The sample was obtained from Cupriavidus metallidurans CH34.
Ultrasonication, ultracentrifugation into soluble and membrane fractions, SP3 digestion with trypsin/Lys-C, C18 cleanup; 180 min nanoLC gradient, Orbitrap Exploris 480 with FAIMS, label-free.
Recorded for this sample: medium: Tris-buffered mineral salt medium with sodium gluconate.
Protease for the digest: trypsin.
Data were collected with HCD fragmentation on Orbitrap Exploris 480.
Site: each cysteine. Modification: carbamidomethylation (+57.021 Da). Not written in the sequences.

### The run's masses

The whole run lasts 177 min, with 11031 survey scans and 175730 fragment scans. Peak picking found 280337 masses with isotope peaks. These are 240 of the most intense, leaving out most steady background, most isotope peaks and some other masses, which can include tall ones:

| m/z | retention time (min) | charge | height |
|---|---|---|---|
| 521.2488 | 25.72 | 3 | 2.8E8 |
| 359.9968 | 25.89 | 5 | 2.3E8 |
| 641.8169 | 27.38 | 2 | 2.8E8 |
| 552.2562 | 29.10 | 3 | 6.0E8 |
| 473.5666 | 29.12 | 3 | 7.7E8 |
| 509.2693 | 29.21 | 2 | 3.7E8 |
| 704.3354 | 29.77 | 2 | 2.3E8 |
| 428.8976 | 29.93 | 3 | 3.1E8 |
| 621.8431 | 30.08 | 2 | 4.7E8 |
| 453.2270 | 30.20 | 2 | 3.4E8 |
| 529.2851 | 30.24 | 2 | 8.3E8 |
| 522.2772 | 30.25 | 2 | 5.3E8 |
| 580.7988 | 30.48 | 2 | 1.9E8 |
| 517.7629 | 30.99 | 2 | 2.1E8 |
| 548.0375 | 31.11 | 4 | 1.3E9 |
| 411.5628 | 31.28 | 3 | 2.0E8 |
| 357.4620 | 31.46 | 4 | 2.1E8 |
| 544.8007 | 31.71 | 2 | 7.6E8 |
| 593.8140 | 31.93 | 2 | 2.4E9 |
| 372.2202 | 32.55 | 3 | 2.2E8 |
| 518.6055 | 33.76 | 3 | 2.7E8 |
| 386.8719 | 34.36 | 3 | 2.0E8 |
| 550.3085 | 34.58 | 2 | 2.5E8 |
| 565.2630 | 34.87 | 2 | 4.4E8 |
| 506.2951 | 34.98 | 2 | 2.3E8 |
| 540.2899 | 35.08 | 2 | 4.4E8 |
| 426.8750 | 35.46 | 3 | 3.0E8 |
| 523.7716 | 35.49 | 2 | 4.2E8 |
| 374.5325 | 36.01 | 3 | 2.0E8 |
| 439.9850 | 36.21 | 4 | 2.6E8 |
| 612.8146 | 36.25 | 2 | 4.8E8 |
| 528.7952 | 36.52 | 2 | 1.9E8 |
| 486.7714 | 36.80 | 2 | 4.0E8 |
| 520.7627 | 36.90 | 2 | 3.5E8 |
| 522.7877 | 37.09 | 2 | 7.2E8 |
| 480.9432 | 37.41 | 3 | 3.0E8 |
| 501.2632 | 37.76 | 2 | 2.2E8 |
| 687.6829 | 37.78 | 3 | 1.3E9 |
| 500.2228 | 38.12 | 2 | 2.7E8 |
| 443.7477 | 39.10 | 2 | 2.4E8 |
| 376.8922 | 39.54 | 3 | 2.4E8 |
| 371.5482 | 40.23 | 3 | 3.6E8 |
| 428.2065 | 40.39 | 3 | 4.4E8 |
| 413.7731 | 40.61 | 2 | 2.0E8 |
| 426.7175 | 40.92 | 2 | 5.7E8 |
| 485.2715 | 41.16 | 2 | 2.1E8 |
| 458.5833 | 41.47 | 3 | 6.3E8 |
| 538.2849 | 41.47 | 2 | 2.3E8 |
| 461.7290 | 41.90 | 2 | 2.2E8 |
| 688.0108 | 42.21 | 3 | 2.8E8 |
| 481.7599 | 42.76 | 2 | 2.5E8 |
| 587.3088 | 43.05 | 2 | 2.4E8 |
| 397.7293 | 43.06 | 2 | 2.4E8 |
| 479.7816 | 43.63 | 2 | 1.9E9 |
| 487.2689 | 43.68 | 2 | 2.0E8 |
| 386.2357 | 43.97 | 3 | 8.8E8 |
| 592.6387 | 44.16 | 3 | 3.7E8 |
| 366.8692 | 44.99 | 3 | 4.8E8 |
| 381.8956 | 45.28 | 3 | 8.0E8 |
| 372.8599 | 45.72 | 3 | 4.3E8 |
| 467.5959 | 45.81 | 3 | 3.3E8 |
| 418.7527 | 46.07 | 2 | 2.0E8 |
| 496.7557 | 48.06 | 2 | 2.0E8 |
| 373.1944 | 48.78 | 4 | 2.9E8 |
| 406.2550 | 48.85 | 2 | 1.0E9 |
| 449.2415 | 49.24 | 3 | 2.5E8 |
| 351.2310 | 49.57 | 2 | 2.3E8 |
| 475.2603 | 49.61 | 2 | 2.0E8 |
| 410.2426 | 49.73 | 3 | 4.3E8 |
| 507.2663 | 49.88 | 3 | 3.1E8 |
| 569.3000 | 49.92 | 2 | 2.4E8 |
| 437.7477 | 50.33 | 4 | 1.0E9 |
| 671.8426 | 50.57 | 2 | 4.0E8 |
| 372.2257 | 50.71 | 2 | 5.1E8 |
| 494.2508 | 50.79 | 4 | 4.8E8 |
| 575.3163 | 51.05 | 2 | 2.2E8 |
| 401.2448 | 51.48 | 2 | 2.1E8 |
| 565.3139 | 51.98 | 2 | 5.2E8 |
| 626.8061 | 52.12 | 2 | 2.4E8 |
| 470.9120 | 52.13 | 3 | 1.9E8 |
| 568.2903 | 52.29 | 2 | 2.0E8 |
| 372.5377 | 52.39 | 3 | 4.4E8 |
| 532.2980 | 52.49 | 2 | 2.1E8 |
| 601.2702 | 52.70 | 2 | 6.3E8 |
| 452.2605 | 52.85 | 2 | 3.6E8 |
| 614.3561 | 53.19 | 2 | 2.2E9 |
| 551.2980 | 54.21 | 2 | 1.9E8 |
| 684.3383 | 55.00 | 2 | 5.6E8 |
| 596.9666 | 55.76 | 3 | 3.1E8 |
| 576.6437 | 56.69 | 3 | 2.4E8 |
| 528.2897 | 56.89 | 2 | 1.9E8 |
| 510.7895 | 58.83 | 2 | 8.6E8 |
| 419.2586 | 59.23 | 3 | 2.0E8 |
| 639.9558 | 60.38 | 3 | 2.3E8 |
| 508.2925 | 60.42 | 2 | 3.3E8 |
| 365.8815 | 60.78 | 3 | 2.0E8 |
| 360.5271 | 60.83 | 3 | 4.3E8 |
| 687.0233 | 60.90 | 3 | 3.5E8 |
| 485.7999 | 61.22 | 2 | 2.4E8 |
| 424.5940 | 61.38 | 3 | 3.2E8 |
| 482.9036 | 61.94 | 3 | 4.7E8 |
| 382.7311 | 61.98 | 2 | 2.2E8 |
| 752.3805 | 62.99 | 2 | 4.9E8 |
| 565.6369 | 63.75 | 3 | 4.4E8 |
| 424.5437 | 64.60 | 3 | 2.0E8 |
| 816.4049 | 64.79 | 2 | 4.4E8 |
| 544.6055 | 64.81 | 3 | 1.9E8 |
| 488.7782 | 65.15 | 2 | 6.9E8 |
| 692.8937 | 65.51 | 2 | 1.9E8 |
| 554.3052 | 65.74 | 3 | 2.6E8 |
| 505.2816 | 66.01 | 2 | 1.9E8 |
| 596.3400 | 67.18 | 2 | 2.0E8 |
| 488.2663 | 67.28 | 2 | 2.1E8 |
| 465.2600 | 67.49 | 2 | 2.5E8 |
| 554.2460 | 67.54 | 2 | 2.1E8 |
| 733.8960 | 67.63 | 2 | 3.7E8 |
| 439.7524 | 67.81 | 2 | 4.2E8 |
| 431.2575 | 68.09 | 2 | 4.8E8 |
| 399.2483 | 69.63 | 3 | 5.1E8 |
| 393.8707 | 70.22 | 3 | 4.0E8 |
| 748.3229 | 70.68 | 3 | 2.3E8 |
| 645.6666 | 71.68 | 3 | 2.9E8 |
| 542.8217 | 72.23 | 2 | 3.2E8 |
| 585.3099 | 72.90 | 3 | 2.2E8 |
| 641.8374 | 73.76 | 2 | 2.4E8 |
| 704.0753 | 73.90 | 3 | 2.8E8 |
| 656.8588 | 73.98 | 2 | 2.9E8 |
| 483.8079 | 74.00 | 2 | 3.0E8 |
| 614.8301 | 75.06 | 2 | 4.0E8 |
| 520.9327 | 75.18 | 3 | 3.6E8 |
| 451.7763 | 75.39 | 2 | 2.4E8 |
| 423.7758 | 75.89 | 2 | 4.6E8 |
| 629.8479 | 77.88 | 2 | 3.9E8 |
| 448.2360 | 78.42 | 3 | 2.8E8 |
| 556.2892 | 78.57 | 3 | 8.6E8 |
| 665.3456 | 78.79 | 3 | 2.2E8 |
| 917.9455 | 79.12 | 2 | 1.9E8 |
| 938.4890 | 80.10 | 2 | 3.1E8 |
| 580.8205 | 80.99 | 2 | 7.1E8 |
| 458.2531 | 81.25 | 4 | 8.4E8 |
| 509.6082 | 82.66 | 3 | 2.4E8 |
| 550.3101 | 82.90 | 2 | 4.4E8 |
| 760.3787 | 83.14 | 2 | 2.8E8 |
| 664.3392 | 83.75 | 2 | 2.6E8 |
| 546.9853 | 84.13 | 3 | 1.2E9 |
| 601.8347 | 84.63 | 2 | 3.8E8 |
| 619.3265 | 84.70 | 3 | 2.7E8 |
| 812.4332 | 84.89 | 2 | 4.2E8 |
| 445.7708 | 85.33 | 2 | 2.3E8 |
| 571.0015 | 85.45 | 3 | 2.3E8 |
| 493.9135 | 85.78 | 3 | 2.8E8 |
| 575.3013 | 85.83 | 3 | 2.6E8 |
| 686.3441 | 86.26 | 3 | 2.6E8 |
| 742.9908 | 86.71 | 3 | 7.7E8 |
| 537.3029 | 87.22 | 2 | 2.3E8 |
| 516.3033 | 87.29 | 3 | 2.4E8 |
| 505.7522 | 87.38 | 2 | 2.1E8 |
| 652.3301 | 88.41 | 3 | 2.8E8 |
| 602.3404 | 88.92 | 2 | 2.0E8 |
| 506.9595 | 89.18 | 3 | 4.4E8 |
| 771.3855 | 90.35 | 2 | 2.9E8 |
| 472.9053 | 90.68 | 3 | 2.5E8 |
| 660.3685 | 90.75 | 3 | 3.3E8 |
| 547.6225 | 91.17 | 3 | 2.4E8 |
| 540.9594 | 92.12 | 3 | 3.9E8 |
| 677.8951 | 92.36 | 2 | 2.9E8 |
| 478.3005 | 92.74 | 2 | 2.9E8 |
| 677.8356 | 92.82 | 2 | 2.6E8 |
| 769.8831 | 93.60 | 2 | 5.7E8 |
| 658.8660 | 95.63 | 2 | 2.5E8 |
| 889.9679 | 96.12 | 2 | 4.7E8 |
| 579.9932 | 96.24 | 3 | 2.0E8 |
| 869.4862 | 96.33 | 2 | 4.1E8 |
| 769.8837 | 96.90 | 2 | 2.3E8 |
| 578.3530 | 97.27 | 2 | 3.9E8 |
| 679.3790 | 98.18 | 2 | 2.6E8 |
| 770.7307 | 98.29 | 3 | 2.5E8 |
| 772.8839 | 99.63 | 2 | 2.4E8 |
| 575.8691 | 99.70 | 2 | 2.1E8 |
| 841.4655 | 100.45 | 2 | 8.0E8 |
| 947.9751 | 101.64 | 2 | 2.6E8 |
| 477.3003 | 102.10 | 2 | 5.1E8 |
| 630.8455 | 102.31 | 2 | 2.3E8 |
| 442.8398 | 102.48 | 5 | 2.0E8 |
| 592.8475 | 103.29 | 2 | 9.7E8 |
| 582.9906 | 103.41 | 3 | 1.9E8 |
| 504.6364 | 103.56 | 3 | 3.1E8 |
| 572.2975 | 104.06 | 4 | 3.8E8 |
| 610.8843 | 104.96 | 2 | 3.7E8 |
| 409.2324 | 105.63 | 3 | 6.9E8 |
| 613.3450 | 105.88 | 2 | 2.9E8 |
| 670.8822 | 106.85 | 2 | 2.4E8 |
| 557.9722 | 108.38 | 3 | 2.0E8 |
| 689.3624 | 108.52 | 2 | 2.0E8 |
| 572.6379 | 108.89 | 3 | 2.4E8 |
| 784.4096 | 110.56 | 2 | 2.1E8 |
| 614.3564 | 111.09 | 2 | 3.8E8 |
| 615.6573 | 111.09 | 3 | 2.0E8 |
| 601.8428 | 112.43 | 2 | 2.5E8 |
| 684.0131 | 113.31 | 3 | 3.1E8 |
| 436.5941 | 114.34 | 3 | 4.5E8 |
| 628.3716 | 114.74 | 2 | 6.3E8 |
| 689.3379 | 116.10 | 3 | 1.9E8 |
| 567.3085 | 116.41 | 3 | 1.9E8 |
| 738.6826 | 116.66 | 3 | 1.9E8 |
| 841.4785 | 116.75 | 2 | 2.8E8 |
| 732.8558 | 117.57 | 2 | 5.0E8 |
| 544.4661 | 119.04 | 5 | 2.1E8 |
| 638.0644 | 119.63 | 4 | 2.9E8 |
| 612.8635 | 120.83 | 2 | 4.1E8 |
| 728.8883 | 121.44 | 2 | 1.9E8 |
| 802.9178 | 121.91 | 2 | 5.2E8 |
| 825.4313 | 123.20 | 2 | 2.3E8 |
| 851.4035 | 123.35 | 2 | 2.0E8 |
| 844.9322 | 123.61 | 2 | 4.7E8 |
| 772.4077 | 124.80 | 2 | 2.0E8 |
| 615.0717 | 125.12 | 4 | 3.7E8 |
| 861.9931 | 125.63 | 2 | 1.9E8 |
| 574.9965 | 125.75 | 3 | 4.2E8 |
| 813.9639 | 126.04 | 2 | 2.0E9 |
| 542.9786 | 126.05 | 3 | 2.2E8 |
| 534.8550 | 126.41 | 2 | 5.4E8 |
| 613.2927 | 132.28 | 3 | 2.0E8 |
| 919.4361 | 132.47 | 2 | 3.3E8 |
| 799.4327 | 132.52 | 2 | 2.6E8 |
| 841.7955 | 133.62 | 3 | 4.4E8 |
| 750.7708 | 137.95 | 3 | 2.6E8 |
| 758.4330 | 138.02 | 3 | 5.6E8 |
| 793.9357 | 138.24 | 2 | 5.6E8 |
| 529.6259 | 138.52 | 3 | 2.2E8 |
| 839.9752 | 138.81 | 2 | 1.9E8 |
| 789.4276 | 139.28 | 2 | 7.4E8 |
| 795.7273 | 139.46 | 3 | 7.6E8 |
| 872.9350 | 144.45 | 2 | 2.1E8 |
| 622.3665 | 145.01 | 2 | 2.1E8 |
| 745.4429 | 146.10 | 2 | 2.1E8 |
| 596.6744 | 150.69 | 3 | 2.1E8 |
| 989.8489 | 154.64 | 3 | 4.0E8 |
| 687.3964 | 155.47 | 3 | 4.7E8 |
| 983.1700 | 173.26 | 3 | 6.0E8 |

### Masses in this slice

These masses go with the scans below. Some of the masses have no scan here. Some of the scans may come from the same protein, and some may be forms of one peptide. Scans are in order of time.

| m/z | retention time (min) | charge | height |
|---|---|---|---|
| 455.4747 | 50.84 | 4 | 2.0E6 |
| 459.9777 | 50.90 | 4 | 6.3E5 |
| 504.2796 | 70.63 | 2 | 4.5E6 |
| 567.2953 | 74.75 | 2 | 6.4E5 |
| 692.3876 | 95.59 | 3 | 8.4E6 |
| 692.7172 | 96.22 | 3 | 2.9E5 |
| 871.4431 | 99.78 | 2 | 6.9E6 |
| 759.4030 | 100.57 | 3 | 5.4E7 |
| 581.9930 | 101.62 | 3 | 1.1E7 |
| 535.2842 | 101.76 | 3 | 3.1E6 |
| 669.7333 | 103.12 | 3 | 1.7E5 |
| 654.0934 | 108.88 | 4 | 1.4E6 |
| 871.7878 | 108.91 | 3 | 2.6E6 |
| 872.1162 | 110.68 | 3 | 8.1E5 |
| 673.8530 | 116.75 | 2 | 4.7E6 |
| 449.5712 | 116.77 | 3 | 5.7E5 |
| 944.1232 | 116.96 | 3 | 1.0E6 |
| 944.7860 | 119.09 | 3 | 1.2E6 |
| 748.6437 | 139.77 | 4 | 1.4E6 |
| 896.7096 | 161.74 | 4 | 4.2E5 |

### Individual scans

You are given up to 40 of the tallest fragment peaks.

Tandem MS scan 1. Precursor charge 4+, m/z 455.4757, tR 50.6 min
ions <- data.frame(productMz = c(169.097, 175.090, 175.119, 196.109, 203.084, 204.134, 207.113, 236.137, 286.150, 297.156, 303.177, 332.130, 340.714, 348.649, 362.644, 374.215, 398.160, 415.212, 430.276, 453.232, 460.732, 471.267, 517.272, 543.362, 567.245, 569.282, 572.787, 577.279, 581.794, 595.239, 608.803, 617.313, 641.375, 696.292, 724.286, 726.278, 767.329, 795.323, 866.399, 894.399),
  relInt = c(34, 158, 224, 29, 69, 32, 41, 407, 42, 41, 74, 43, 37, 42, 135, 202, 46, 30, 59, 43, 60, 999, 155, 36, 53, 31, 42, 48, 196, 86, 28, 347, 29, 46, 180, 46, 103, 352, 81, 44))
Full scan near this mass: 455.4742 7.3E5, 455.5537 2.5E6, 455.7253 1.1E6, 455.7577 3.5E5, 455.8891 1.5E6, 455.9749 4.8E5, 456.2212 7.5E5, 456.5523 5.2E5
Possible peptides: no peptide assigned

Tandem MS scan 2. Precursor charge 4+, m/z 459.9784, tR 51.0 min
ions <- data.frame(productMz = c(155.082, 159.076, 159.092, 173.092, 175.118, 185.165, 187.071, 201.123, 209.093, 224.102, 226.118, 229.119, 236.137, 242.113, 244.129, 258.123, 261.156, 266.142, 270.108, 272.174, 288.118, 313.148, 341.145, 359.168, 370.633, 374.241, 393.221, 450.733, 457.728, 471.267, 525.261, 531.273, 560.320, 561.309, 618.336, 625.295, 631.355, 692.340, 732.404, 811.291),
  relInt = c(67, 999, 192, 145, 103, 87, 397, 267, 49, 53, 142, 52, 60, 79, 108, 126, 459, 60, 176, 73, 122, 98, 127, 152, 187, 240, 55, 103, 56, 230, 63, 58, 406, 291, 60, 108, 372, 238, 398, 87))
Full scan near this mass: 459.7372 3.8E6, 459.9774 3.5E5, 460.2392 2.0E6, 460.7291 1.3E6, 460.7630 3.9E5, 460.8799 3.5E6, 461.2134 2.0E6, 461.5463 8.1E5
Possible peptides: no peptide assigned
A peptide near this m/z would explain some peaks: DATAWLNK (2+), giving b2 187.07, y2 261.16, b3 288.12, y3 374.24, y4 560.32, y5 631.36, y6 732.40

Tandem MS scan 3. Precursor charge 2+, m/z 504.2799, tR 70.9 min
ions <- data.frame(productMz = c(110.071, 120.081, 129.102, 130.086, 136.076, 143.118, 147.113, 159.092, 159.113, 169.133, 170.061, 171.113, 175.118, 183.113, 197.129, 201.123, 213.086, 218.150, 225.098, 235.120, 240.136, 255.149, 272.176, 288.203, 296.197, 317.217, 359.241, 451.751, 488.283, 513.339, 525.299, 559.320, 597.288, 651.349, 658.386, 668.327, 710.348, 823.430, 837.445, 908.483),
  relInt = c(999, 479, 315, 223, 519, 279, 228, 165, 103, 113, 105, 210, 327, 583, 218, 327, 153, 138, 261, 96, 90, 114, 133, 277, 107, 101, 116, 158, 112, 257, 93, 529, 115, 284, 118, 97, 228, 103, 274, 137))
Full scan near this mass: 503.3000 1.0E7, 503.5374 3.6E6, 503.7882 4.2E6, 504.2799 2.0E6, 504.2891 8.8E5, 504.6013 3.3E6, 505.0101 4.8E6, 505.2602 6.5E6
Possible peptides:
1. VASVFESLR (firm, 99%)
Source protein: Gamma-Glu-gamma-aminobutyraldehyde dehydrogenase, NAD(P)H-dependent (puuC, Q1LQL3)
Labelled peaks:
120.08,immonium F
143.12,a2
171.11,b2
175.12,y1
240.14,b3-H2O
288.20,y2
651.35,y5
837.45,y7
908.48,y8

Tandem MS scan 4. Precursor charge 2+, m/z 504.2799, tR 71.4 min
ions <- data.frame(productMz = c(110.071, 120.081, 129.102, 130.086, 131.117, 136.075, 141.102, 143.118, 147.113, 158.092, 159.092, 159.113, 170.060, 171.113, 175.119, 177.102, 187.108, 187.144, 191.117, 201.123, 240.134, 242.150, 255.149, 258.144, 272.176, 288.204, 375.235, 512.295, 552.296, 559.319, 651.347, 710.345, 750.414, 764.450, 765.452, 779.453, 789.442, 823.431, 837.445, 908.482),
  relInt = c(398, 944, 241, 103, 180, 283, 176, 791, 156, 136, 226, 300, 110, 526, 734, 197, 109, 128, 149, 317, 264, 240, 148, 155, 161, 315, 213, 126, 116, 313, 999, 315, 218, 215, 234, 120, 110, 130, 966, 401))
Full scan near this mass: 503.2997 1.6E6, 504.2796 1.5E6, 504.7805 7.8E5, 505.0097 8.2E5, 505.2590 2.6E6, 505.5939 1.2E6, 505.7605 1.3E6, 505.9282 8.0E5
Same precursor as scan 3 and at about the same time. The peaks in common include that scan's b2, y1, y2, y5, y7 and y8.
Possible peptides:
1. VASVFESLR (firm, 99%)
Source protein: Gamma-Glu-gamma-aminobutyraldehyde dehydrogenase, NAD(P)H-dependent (puuC, Q1LQL3)
Labelled peaks:
120.08,immonium F
143.12,a2
158.09,y1-NH3
159.11,int(SV-CO)
171.11,b2
175.12,y1
187.11,int(SV)
201.12,int(SL)
240.13,b3-H2O
258.14,b3
288.20,y2
375.24,y3
651.35,y5
750.41,y6
837.45,y7
908.48,y8

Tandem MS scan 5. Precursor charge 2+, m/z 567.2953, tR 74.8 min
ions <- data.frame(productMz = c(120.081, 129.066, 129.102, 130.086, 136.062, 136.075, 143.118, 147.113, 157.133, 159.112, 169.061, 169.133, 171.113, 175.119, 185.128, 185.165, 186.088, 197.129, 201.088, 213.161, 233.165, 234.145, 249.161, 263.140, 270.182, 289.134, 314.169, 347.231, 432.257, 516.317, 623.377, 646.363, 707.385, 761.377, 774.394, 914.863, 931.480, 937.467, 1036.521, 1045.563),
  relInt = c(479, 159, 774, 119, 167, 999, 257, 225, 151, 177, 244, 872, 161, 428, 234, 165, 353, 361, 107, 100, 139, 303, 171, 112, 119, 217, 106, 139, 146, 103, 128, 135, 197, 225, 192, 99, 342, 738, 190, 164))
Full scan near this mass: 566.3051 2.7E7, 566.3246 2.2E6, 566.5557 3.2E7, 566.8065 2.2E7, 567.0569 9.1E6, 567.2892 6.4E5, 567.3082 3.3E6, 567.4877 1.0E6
Possible peptides:
1. PVYEELLDR (firm, 99%)
Source protein: Gamma-Glu-gamma-aminobutyraldehyde dehydrogenase, NAD(P)H-dependent (puuC, Q1LQL3)
Labelled peaks:
136.08,immonium Y
169.13,a2
175.12,y1
197.13,b2
516.32,y4
774.39,y6
937.47,y7
1036.52,y8

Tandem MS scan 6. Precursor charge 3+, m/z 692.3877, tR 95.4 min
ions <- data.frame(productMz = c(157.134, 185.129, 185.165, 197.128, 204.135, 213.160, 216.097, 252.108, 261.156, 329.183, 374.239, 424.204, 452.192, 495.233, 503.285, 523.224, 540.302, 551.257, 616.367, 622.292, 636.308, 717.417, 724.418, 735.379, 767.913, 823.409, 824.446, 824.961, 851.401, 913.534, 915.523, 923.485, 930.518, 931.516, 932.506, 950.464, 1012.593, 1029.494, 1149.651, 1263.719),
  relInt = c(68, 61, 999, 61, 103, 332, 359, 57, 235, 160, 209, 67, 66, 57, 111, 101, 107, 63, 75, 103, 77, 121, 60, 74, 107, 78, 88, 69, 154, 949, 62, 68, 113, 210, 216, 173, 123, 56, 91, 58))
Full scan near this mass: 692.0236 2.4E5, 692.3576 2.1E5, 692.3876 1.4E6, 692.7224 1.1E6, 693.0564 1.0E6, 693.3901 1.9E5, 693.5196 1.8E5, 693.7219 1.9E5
Possible peptides:
1. LVSQLAAENHVPVTLELGGK (firm, 99%)
Source protein: Gamma-Glu-gamma-aminobutyraldehyde dehydrogenase, NAD(P)H-dependent (puuC, Q1LQL3)
Labelled peaks:
157.13,int(LA-CO)
185.13,int(LA)
185.17,a2
197.13,int(VP)
204.14,y2
213.16,b2
216.10,int(SQ)
252.11,int(NH)
261.16,y3
329.18,int(SQL)
374.24,y4
452.19,int(AENH)
503.29,y5
540.30,int(PVTLE)
616.37,y6
717.42,y7
767.91,y15²⁺
824.45,y16²⁺
913.53,y9
923.49,y18-NH3²⁺
1012.59,y10
1149.65,y11
1263.72,y12

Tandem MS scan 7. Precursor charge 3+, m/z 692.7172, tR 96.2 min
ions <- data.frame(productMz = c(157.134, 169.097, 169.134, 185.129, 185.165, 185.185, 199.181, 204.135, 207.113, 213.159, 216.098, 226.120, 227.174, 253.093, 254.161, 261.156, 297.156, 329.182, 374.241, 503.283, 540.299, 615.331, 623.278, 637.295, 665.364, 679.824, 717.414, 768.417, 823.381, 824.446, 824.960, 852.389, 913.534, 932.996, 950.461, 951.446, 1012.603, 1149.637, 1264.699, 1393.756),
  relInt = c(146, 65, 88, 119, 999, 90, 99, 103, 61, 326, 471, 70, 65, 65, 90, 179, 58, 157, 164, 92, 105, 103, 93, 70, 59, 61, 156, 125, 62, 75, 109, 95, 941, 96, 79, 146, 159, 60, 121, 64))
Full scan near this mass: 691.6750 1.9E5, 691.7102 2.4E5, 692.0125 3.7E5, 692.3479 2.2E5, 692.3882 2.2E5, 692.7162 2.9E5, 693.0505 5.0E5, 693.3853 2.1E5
Against scan 6, the neutral mass is about 0.99 Da heavier. Shared peaks include scan 6's b2, y2, y3, y4, y5, y7, y9 and y10. Shifted by that mass, divided by the ion's charge: that scan's y12 to 1264.70, y15²⁺ to 768.42.
Possible peptides:
1. LVSQLAAEN(+0.98)HVPVTLELGGK (good, 95%)
Source protein: Gamma-Glu-gamma-aminobutyraldehyde dehydrogenase, NAD(P)H-dependent (puuC, Q1LQL3)
Labelled peaks:
157.13,int(LA-CO)
185.13,int(LA)
185.17,a2
204.14,y2
213.16,b2
216.10,int(SQ)
253.09,int(N(+0.98)H)
261.16,y3
329.18,int(SQL)
374.24,y4
503.28,y5
717.41,y7
768.42,y15²⁺
824.96,y16²⁺
913.53,y9
1012.60,y10
1264.70,y12
1393.76,y13

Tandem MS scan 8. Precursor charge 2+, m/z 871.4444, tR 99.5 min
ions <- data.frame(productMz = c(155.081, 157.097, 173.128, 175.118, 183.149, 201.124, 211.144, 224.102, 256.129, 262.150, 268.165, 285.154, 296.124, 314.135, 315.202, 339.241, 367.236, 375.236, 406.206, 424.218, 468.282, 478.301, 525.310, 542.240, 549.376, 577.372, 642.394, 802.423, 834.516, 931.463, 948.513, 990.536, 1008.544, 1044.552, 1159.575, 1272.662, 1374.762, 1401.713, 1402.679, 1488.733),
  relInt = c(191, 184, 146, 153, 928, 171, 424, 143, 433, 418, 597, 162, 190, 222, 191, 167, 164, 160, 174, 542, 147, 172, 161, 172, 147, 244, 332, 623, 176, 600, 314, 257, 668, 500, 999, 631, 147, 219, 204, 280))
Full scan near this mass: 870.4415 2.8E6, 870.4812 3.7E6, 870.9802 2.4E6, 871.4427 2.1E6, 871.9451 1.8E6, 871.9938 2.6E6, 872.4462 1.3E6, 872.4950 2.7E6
Possible peptides:
1. VGPSELDLECGPLISR (firm, 99%)
Source protein: Gamma-Glu-gamma-aminobutyraldehyde dehydrogenase, NAD(P)H-dependent (puuC, Q1LQL3)
Labelled peaks:
157.10,b2
175.12,y1
262.15,y2
268.17,int(GPL)
296.12,int(PSE-H2O)
314.14,int(PSE)
375.24,y3
642.39,y6
802.42,y7
931.46,y8
1044.55,y9
1159.58,y10
1272.66,y11
1401.71,y12
1488.73,y13

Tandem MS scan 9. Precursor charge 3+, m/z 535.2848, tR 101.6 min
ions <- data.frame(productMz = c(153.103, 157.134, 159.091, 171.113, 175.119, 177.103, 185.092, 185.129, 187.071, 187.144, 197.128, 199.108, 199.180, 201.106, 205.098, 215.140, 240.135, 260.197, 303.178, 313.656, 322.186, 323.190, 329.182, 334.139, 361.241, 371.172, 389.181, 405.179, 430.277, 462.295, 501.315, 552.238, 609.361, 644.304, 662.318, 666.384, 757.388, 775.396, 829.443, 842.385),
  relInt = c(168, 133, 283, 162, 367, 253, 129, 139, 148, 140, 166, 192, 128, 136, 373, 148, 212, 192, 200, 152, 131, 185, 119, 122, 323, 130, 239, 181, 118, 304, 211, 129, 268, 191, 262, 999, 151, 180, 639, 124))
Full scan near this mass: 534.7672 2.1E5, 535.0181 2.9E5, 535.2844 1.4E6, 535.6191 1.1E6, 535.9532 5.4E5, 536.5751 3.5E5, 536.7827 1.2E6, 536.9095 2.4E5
Possible peptides:
1. EKGFEALYGFTTLK (firm, 99%)
Source protein: Gamma-Glu-gamma-aminobutyraldehyde dehydrogenase, NAD(P)H-dependent (puuC, Q1LQL3)
Labelled peaks:
157.13,int(AL-CO)
177.10,int(GF-CO)
185.13,int(AL)
187.14,int(TL-CO)
197.13,int(TL-H2O)
205.10,int(GF)
215.14,int(TL)
240.14,b2-H2O
260.20,y2
334.14,int(GFE)
361.24,y3
405.18,int(GFEA)
462.30,y4
609.36,y5
644.30,b6-H2O
662.32,b6
666.38,y6
757.39,b7-H2O
775.40,b7
829.44,y7

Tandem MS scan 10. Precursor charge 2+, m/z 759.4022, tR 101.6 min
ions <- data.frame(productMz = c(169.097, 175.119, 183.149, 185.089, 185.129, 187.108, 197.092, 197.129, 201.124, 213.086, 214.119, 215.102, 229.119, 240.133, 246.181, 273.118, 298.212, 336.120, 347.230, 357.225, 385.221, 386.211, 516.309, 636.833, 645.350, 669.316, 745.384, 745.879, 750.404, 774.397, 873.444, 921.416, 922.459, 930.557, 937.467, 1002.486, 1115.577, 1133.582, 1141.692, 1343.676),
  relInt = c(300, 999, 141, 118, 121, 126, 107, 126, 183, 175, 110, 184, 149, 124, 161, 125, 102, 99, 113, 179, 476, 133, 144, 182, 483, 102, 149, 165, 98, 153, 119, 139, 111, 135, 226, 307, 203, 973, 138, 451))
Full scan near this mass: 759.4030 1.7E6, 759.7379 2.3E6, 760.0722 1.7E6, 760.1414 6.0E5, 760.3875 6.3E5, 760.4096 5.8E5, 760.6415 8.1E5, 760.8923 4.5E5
Against scan 5, the neutral mass is about 384.21 Da heavier. Shared peaks include scan 5's y1, y4, y6 and y7.
Possible peptides:
1. VERPVYEELLDR (firm, 99%)
Source protein: Gamma-Glu-gamma-aminobutyraldehyde dehydrogenase, NAD(P)H-dependent (puuC, Q1LQL3)
Labelled peaks:
175.12,y1
197.13,int(PV)
201.12,a2
229.12,b2
273.12,y2-NH3
357.23,a3
385.22,b3
516.31,y4
636.83,y10-NH3²⁺
645.35,y5
750.40,prec-H2O²⁺
774.40,y6
873.44,b7
937.47,y7
1002.49,b8
1115.58,b9
1133.58,y9
1343.68,b11

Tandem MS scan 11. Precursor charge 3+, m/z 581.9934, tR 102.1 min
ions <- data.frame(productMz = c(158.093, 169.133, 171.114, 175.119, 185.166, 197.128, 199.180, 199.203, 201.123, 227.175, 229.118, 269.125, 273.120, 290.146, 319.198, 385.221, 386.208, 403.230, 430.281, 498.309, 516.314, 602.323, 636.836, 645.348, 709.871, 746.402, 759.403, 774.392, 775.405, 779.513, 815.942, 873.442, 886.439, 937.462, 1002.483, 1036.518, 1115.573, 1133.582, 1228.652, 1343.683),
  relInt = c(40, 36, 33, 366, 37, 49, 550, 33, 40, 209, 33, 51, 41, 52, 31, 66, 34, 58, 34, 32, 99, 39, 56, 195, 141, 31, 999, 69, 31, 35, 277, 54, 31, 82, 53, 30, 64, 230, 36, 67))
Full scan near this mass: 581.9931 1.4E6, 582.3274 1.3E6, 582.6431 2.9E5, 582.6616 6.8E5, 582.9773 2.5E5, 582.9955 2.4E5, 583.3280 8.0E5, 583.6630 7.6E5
Relative to scan 10, the neutral mass is about 226.17 Da heavier. Recurring here: scan 10's y1, y4, y6, y7 and y9. Moved by the same mass: scan 10's b8 to 1228.65 (b10 here).
Possible peptides:
1. LLVERPVYEELLDR (firm, 99%)
Source protein: Gamma-Glu-gamma-aminobutyraldehyde dehydrogenase, NAD(P)H-dependent (puuC, Q1LQL3)
Labelled peaks:
158.09,y1-NH3
169.13,int(PV-CO)
175.12,y1
197.13,int(PV)
199.18,a2
201.12,int(VE-CO)
227.18,b2
229.12,int(VE)
273.12,y2-NH3
290.15,y2
385.22,y3-H2O
386.21,y3-NH3
403.23,y3
498.31,y4-H2O
516.31,y4
636.84,y10-NH3²⁺
709.87,y11²⁺
759.40,y12²⁺
774.39,y6
815.94,y13²⁺
937.46,y7
1036.52,y8
1115.57,y9-H2O
1133.58,y9
1228.65,b10

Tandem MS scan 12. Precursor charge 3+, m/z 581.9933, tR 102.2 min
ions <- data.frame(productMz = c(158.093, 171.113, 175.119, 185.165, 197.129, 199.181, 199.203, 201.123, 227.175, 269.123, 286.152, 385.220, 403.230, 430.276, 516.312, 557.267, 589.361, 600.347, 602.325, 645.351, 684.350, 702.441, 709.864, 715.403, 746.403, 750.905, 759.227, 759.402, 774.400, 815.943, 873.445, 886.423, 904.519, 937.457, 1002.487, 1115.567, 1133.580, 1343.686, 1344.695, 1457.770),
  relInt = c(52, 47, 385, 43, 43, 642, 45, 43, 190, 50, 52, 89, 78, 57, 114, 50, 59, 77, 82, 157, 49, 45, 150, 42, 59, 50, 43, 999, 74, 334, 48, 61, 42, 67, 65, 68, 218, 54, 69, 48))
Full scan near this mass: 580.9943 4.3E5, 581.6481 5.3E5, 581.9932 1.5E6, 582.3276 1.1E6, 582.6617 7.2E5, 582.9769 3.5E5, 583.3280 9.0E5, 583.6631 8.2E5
Same precursor as scan 11 and at about the same time. Recurring here: that scan's y3, y4, y6, y7, y9, y11²⁺, y12²⁺ and y13²⁺.
Possible peptides:
1. LLVERPVYEELLDR (firm, 99%)
Source protein: Gamma-Glu-gamma-aminobutyraldehyde dehydrogenase, NAD(P)H-dependent (puuC, Q1LQL3)
Labelled peaks:
158.09,y1-NH3
175.12,y1
197.13,int(PV)
199.18,a2
227.18,b2
286.15,int(ER)
385.22,y3-H2O
403.23,y3
516.31,y4
645.35,y5
709.86,y11²⁺
759.40,y12²⁺
774.40,y6
815.94,y13²⁺
937.46,y7
1115.57,y9-H2O
1133.58,y9

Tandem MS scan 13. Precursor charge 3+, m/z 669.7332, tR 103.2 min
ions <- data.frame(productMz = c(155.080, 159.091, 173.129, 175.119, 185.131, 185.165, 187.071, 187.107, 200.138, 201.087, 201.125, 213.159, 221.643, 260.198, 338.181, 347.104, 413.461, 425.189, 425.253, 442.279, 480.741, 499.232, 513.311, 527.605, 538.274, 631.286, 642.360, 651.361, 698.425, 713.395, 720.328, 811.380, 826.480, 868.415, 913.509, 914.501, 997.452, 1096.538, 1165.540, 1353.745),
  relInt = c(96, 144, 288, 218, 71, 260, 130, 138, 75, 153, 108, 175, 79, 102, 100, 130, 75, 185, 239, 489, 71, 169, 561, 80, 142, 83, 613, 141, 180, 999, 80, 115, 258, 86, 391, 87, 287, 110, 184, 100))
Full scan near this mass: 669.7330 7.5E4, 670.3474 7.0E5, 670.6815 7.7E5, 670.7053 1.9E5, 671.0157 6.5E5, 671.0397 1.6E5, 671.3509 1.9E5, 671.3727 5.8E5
Possible peptides: none found
A peptide near this m/z would explain some peaks: WTHLLCGEVSLAEAPGLR (3+), giving y1 175.12, y4 442.28, y5 513.31, b4 538.27, y6 642.36, b5 651.36, y7 713.40, y8 826.48, b7 868.42, y9 913.51, b8 997.45

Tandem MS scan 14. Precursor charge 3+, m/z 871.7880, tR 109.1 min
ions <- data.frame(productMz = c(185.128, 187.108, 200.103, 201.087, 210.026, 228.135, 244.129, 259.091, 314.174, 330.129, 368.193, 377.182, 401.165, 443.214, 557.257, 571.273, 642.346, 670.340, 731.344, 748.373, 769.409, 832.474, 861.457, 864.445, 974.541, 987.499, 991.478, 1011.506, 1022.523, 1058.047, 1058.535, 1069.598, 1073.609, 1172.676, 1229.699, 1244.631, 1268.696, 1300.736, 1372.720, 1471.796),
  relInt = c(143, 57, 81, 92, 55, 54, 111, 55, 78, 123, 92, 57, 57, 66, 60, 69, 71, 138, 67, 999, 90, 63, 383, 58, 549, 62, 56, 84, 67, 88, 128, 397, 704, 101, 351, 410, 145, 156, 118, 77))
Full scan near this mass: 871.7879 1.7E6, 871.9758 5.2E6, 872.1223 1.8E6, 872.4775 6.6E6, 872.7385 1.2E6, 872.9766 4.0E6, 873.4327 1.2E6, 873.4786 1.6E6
Possible peptides:
1. SVGAALAAGNACVVKPAEDACLSLLR (good, 90%)
Source protein: Gamma-Glu-gamma-aminobutyraldehyde dehydrogenase, NAD(P)H-dependent (puuC, Q1LQL3)
Labelled peaks:
187.11,b2
244.13,b3
368.19,b5-H2O
769.41,b17²⁺
832.47,y7
1022.52,y19²⁺
1058.05,y20²⁺
1058.54,y9-H2O
1244.63,y11
1372.72,y12
1471.80,y13

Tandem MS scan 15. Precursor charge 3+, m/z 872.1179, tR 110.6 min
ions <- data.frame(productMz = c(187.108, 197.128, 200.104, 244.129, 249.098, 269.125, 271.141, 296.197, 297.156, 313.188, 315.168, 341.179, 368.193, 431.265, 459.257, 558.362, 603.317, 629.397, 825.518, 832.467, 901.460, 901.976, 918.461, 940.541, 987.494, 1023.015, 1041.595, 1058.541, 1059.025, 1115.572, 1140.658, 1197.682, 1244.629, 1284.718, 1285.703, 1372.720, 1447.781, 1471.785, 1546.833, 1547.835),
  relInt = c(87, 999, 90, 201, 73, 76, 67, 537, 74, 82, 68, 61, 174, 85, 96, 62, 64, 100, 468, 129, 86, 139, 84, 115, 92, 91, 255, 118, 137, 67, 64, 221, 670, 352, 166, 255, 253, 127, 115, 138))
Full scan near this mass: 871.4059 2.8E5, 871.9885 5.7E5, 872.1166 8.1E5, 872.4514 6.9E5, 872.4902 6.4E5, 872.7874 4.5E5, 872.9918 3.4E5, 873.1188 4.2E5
Relative to scan 14, the neutral mass is about 0.99 Da heavier. Recurring here: scan 14's b2, b3, y7, y11, y12 and y13. Shifted by that mass, divided by the ion's charge: scan 14's y19²⁺ to 1023.02, y20²⁺ to 1058.54.
Possible peptides:
1. SVGAALAAGN(+0.98)ACVVKPAEDACLSLLR (good, 85%)
Source protein: Gamma-Glu-gamma-aminobutyraldehyde dehydrogenase, NAD(P)H-dependent (puuC, Q1LQL3)
Labelled peaks:
187.11,b2
200.10,int(GAA)
244.13,b3
297.16,b4-H2O
313.19,int(GAAL)
315.17,b4
368.19,b5-H2O
832.47,y7
901.46,y16²⁺
918.46,b20-H2O²⁺
987.49,y18²⁺
1023.02,y19²⁺
1058.54,y20²⁺
1244.63,y11
1372.72,y12
1471.79,y13

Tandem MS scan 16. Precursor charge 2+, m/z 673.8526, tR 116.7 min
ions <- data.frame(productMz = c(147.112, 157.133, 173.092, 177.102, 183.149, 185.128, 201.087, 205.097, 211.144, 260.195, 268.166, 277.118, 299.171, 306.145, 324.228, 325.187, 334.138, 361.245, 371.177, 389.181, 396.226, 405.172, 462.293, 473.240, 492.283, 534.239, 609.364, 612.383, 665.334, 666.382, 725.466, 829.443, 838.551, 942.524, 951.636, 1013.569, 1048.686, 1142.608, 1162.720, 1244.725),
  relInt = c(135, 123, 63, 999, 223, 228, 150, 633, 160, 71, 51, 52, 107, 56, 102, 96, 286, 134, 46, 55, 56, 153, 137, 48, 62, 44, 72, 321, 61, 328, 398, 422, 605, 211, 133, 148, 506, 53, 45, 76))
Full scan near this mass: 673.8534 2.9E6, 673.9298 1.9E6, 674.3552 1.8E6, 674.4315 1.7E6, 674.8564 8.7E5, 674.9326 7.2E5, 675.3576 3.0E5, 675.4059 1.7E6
Compared with scan 9, the neutral mass is about 257.14 Da lighter. Shared peaks include that scan's y2, y3, y4, y5, y6 and y7. Moved by the same mass: that scan's b6 to 405.17 (b4 here).
Possible peptides:
1. GFEALYGFTTLK (firm, 99%)
Source protein: Gamma-Glu-gamma-aminobutyraldehyde dehydrogenase, NAD(P)H-dependent (puuC, Q1LQL3)
Labelled peaks:
147.11,y1
157.13,int(AL-CO)
173.09,int(EA-CO)
177.10,a2
185.13,int(AL)
201.09,int(EA)
205.10,b2
260.20,y2
277.12,int(FE)
306.15,a3
325.19,y6-NH3²⁺
334.14,b3
361.25,y3
405.17,b4
462.29,y4
609.36,y5
665.33,prec-NH3²⁺
666.38,y6
829.44,y7
942.52,y8
1013.57,y9
1142.61,y10

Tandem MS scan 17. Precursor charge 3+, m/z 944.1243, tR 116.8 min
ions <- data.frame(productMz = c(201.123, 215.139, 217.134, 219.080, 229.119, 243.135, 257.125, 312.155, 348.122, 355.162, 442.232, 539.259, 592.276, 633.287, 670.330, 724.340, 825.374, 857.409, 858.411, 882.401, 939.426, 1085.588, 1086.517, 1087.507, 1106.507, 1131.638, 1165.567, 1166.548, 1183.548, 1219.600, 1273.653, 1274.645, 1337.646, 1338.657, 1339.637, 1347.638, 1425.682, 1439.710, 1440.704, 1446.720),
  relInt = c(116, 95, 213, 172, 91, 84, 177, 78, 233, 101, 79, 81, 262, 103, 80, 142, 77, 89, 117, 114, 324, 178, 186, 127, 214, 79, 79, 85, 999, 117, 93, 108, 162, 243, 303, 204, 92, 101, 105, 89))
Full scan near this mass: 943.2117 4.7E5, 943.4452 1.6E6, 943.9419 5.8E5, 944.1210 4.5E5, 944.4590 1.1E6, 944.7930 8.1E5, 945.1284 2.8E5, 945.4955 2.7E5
Possible peptides:
1. AGQVFINNYGAGGGVELPFGGTGQSGYGR (good, 90%)
Source protein: Gamma-Glu-gamma-aminobutyraldehyde dehydrogenase, NAD(P)H-dependent (puuC, Q1LQL3)
Labelled peaks:
257.13,b3
539.26,y5
592.28,y12²⁺
724.34,y7
825.37,y8
882.40,y9
939.43,y10
1086.52,y11
1183.55,y12
1425.68,y14

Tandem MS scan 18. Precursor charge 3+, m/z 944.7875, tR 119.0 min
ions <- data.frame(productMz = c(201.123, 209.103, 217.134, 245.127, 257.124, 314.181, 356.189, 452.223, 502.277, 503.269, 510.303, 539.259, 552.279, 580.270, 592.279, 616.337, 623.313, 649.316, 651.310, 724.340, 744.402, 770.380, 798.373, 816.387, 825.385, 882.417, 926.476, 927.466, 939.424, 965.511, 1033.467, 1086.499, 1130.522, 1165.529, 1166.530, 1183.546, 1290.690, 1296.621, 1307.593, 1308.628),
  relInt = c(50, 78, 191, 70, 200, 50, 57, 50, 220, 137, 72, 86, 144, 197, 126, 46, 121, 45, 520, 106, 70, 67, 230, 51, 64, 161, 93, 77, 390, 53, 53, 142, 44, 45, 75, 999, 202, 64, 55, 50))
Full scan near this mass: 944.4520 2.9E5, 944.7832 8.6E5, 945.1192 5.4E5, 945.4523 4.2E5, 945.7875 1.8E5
Possible peptides:
1. AGQVFINN(+0.98)YGAGGGVELPFGGTGQSGYGR via the M+1 peak (tentative, 45%)
2. AGQVFIN(+0.98)NYGAGGGVELPFGGTGQSGYGR via the M+1 peak (tentative, 40%)
Source protein: Gamma-Glu-gamma-aminobutyraldehyde dehydrogenase, NAD(P)H-dependent (puuC, Q1LQL3)
Labelled peaks under the best match:
217.13,int(PF-CO)
245.13,int(PF)
257.12,b3
356.19,b4
452.22,y4
503.27,b5
539.26,y5
592.28,y12²⁺
616.34,b6
649.32,y6-H2O
724.34,y7
825.39,y8
882.42,y9
939.42,y10
1086.50,y11
1165.53,y12-H2O
1166.53,y12-NH3
1183.55,y12
1296.62,y13
1307.59,b14

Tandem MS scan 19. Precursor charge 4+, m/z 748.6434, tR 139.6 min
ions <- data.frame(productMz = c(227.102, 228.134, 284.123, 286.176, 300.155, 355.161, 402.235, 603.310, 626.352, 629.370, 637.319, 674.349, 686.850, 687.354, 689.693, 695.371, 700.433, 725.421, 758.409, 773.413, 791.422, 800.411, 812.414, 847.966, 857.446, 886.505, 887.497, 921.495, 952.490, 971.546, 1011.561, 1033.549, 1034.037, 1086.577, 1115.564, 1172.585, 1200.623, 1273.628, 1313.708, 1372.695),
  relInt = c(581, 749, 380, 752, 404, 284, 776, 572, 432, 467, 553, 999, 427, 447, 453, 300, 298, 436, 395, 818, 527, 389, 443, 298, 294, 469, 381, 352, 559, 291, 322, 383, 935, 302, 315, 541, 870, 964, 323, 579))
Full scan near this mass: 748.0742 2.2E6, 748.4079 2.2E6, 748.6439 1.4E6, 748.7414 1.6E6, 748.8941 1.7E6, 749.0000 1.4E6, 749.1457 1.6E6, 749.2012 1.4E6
Possible peptides:
1. VAELAAEAGLPEGALNIVTGYGHEAGAALAR (good, 90%)
Source protein: Gamma-Glu-gamma-aminobutyraldehyde dehydrogenase, NAD(P)H-dependent (puuC, Q1LQL3)
Labelled peaks:
227.10,int(PE)
228.13,int(LN)
284.12,int(PEG)
300.16,b3
355.16,int(PEGA)
629.37,y7
637.32,y13²⁺
686.85,y14²⁺
687.35,y14²⁺ 13C
689.69,y21³⁺
758.41,y8
791.42,y16-H2O²⁺
800.41,y16²⁺
812.41,b9
847.97,y17-H2O²⁺
952.49,y10
1034.04,y21²⁺
1115.56,y11
1172.59,y12
1273.63,y13
1372.70,y14
Probable second peptide in the scan: ALLGGDGDVIADILR (2+), giving y6 700.43, y9 971.55, y10 1086.58, y12 1200.62, y13 1313.71

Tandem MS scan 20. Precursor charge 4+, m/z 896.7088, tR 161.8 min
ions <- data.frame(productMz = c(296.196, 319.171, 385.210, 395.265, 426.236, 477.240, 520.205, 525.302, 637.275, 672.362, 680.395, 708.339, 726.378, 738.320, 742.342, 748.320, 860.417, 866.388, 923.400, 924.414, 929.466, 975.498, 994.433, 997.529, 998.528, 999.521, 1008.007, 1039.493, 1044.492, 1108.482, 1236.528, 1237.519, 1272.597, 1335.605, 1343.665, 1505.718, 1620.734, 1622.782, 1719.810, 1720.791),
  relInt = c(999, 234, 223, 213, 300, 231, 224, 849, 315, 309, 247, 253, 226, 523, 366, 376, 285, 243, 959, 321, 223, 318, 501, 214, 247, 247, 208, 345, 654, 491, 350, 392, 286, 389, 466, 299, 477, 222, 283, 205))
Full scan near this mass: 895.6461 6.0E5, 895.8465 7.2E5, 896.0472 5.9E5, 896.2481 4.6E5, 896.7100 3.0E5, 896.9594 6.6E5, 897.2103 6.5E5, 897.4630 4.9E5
Possible peptides:
1. SPQIVFADADLDALLPVVVN(+0.98)GIVQNAGQTCSAGSR (good, 90%)
Source protein: Gamma-Glu-gamma-aminobutyraldehyde dehydrogenase, NAD(P)H-dependent (puuC, Q1LQL3)
Labelled peaks:
296.20,int(PVV)
319.17,y3
385.21,int(VN(+0.98)GI)
395.27,int(ALLP)
426.24,b4
477.24,y5
525.30,b5
637.28,y6
672.36,b6
726.38,b7-NH3
738.32,y7
860.42,y17²⁺
866.39,y8
923.40,y9
929.47,b9
994.43,y10
1008.01,y20²⁺
1044.49,b10
1108.48,y11
1236.53,y12
1272.60,b12
1335.61,y13
1343.67,b13
1505.72,y15
1620.73,y16
1719.81,y17

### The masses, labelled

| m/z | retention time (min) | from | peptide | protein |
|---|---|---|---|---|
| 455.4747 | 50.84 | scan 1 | unknown | - |
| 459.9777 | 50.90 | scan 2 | unknown | - |
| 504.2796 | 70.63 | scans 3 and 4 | VASVFESLR | puuC |
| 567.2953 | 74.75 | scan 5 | PVYEELLDR | puuC |
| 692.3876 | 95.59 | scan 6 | LVSQLAAENHVPVTLELGGK | puuC |
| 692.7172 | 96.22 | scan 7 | LVSQLAAEN(+0.98)HVPVTLELGGK | puuC |
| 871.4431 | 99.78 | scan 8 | VGPSELDLECGPLISR | puuC |
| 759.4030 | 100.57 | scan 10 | VERPVYEELLDR | puuC |
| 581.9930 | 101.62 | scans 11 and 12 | LLVERPVYEELLDR | puuC |
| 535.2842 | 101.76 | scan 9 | EKGFEALYGFTTLK | puuC |
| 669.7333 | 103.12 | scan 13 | unknown | - |
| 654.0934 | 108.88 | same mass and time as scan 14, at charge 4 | SVGAALAAGNACVVKPAEDACLSLLR | puuC |
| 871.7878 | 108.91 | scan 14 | SVGAALAAGNACVVKPAEDACLSLLR | puuC |
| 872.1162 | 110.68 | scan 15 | SVGAALAAGN(+0.98)ACVVKPAEDACLSLLR | puuC |
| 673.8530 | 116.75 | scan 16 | GFEALYGFTTLK | puuC |
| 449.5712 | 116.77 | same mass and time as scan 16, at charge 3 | GFEALYGFTTLK | puuC |
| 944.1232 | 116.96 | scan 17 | AGQVFINNYGAGGGVELPFGGTGQSGYGR | puuC |
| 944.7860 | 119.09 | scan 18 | AGQVFINN(+0.98)YGAGGGVELPFGGTGQSGYGR via the M+1 peak (uncertain) | puuC |
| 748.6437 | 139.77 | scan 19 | VAELAAEAGLPEGALNIVTGYGHEAGAALAR | puuC |
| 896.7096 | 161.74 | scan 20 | SPQIVFADADLDALLPVVVN(+0.98)GIVQNAGQTCSAGSR | puuC |

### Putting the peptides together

- Scans 3, 4, 5, 6, 7, 8, 9, 10, 11, 12, 14, 15, 16, 17, 18, 19 and 20: 12 peptides of Gamma-Glu-gamma-aminobutyraldehyde dehydrogenase, NAD(P)H-dependent (puuC, Q1LQL3). These scans cover residues 158-214, 232-325 and 429-471 of its 478 residues.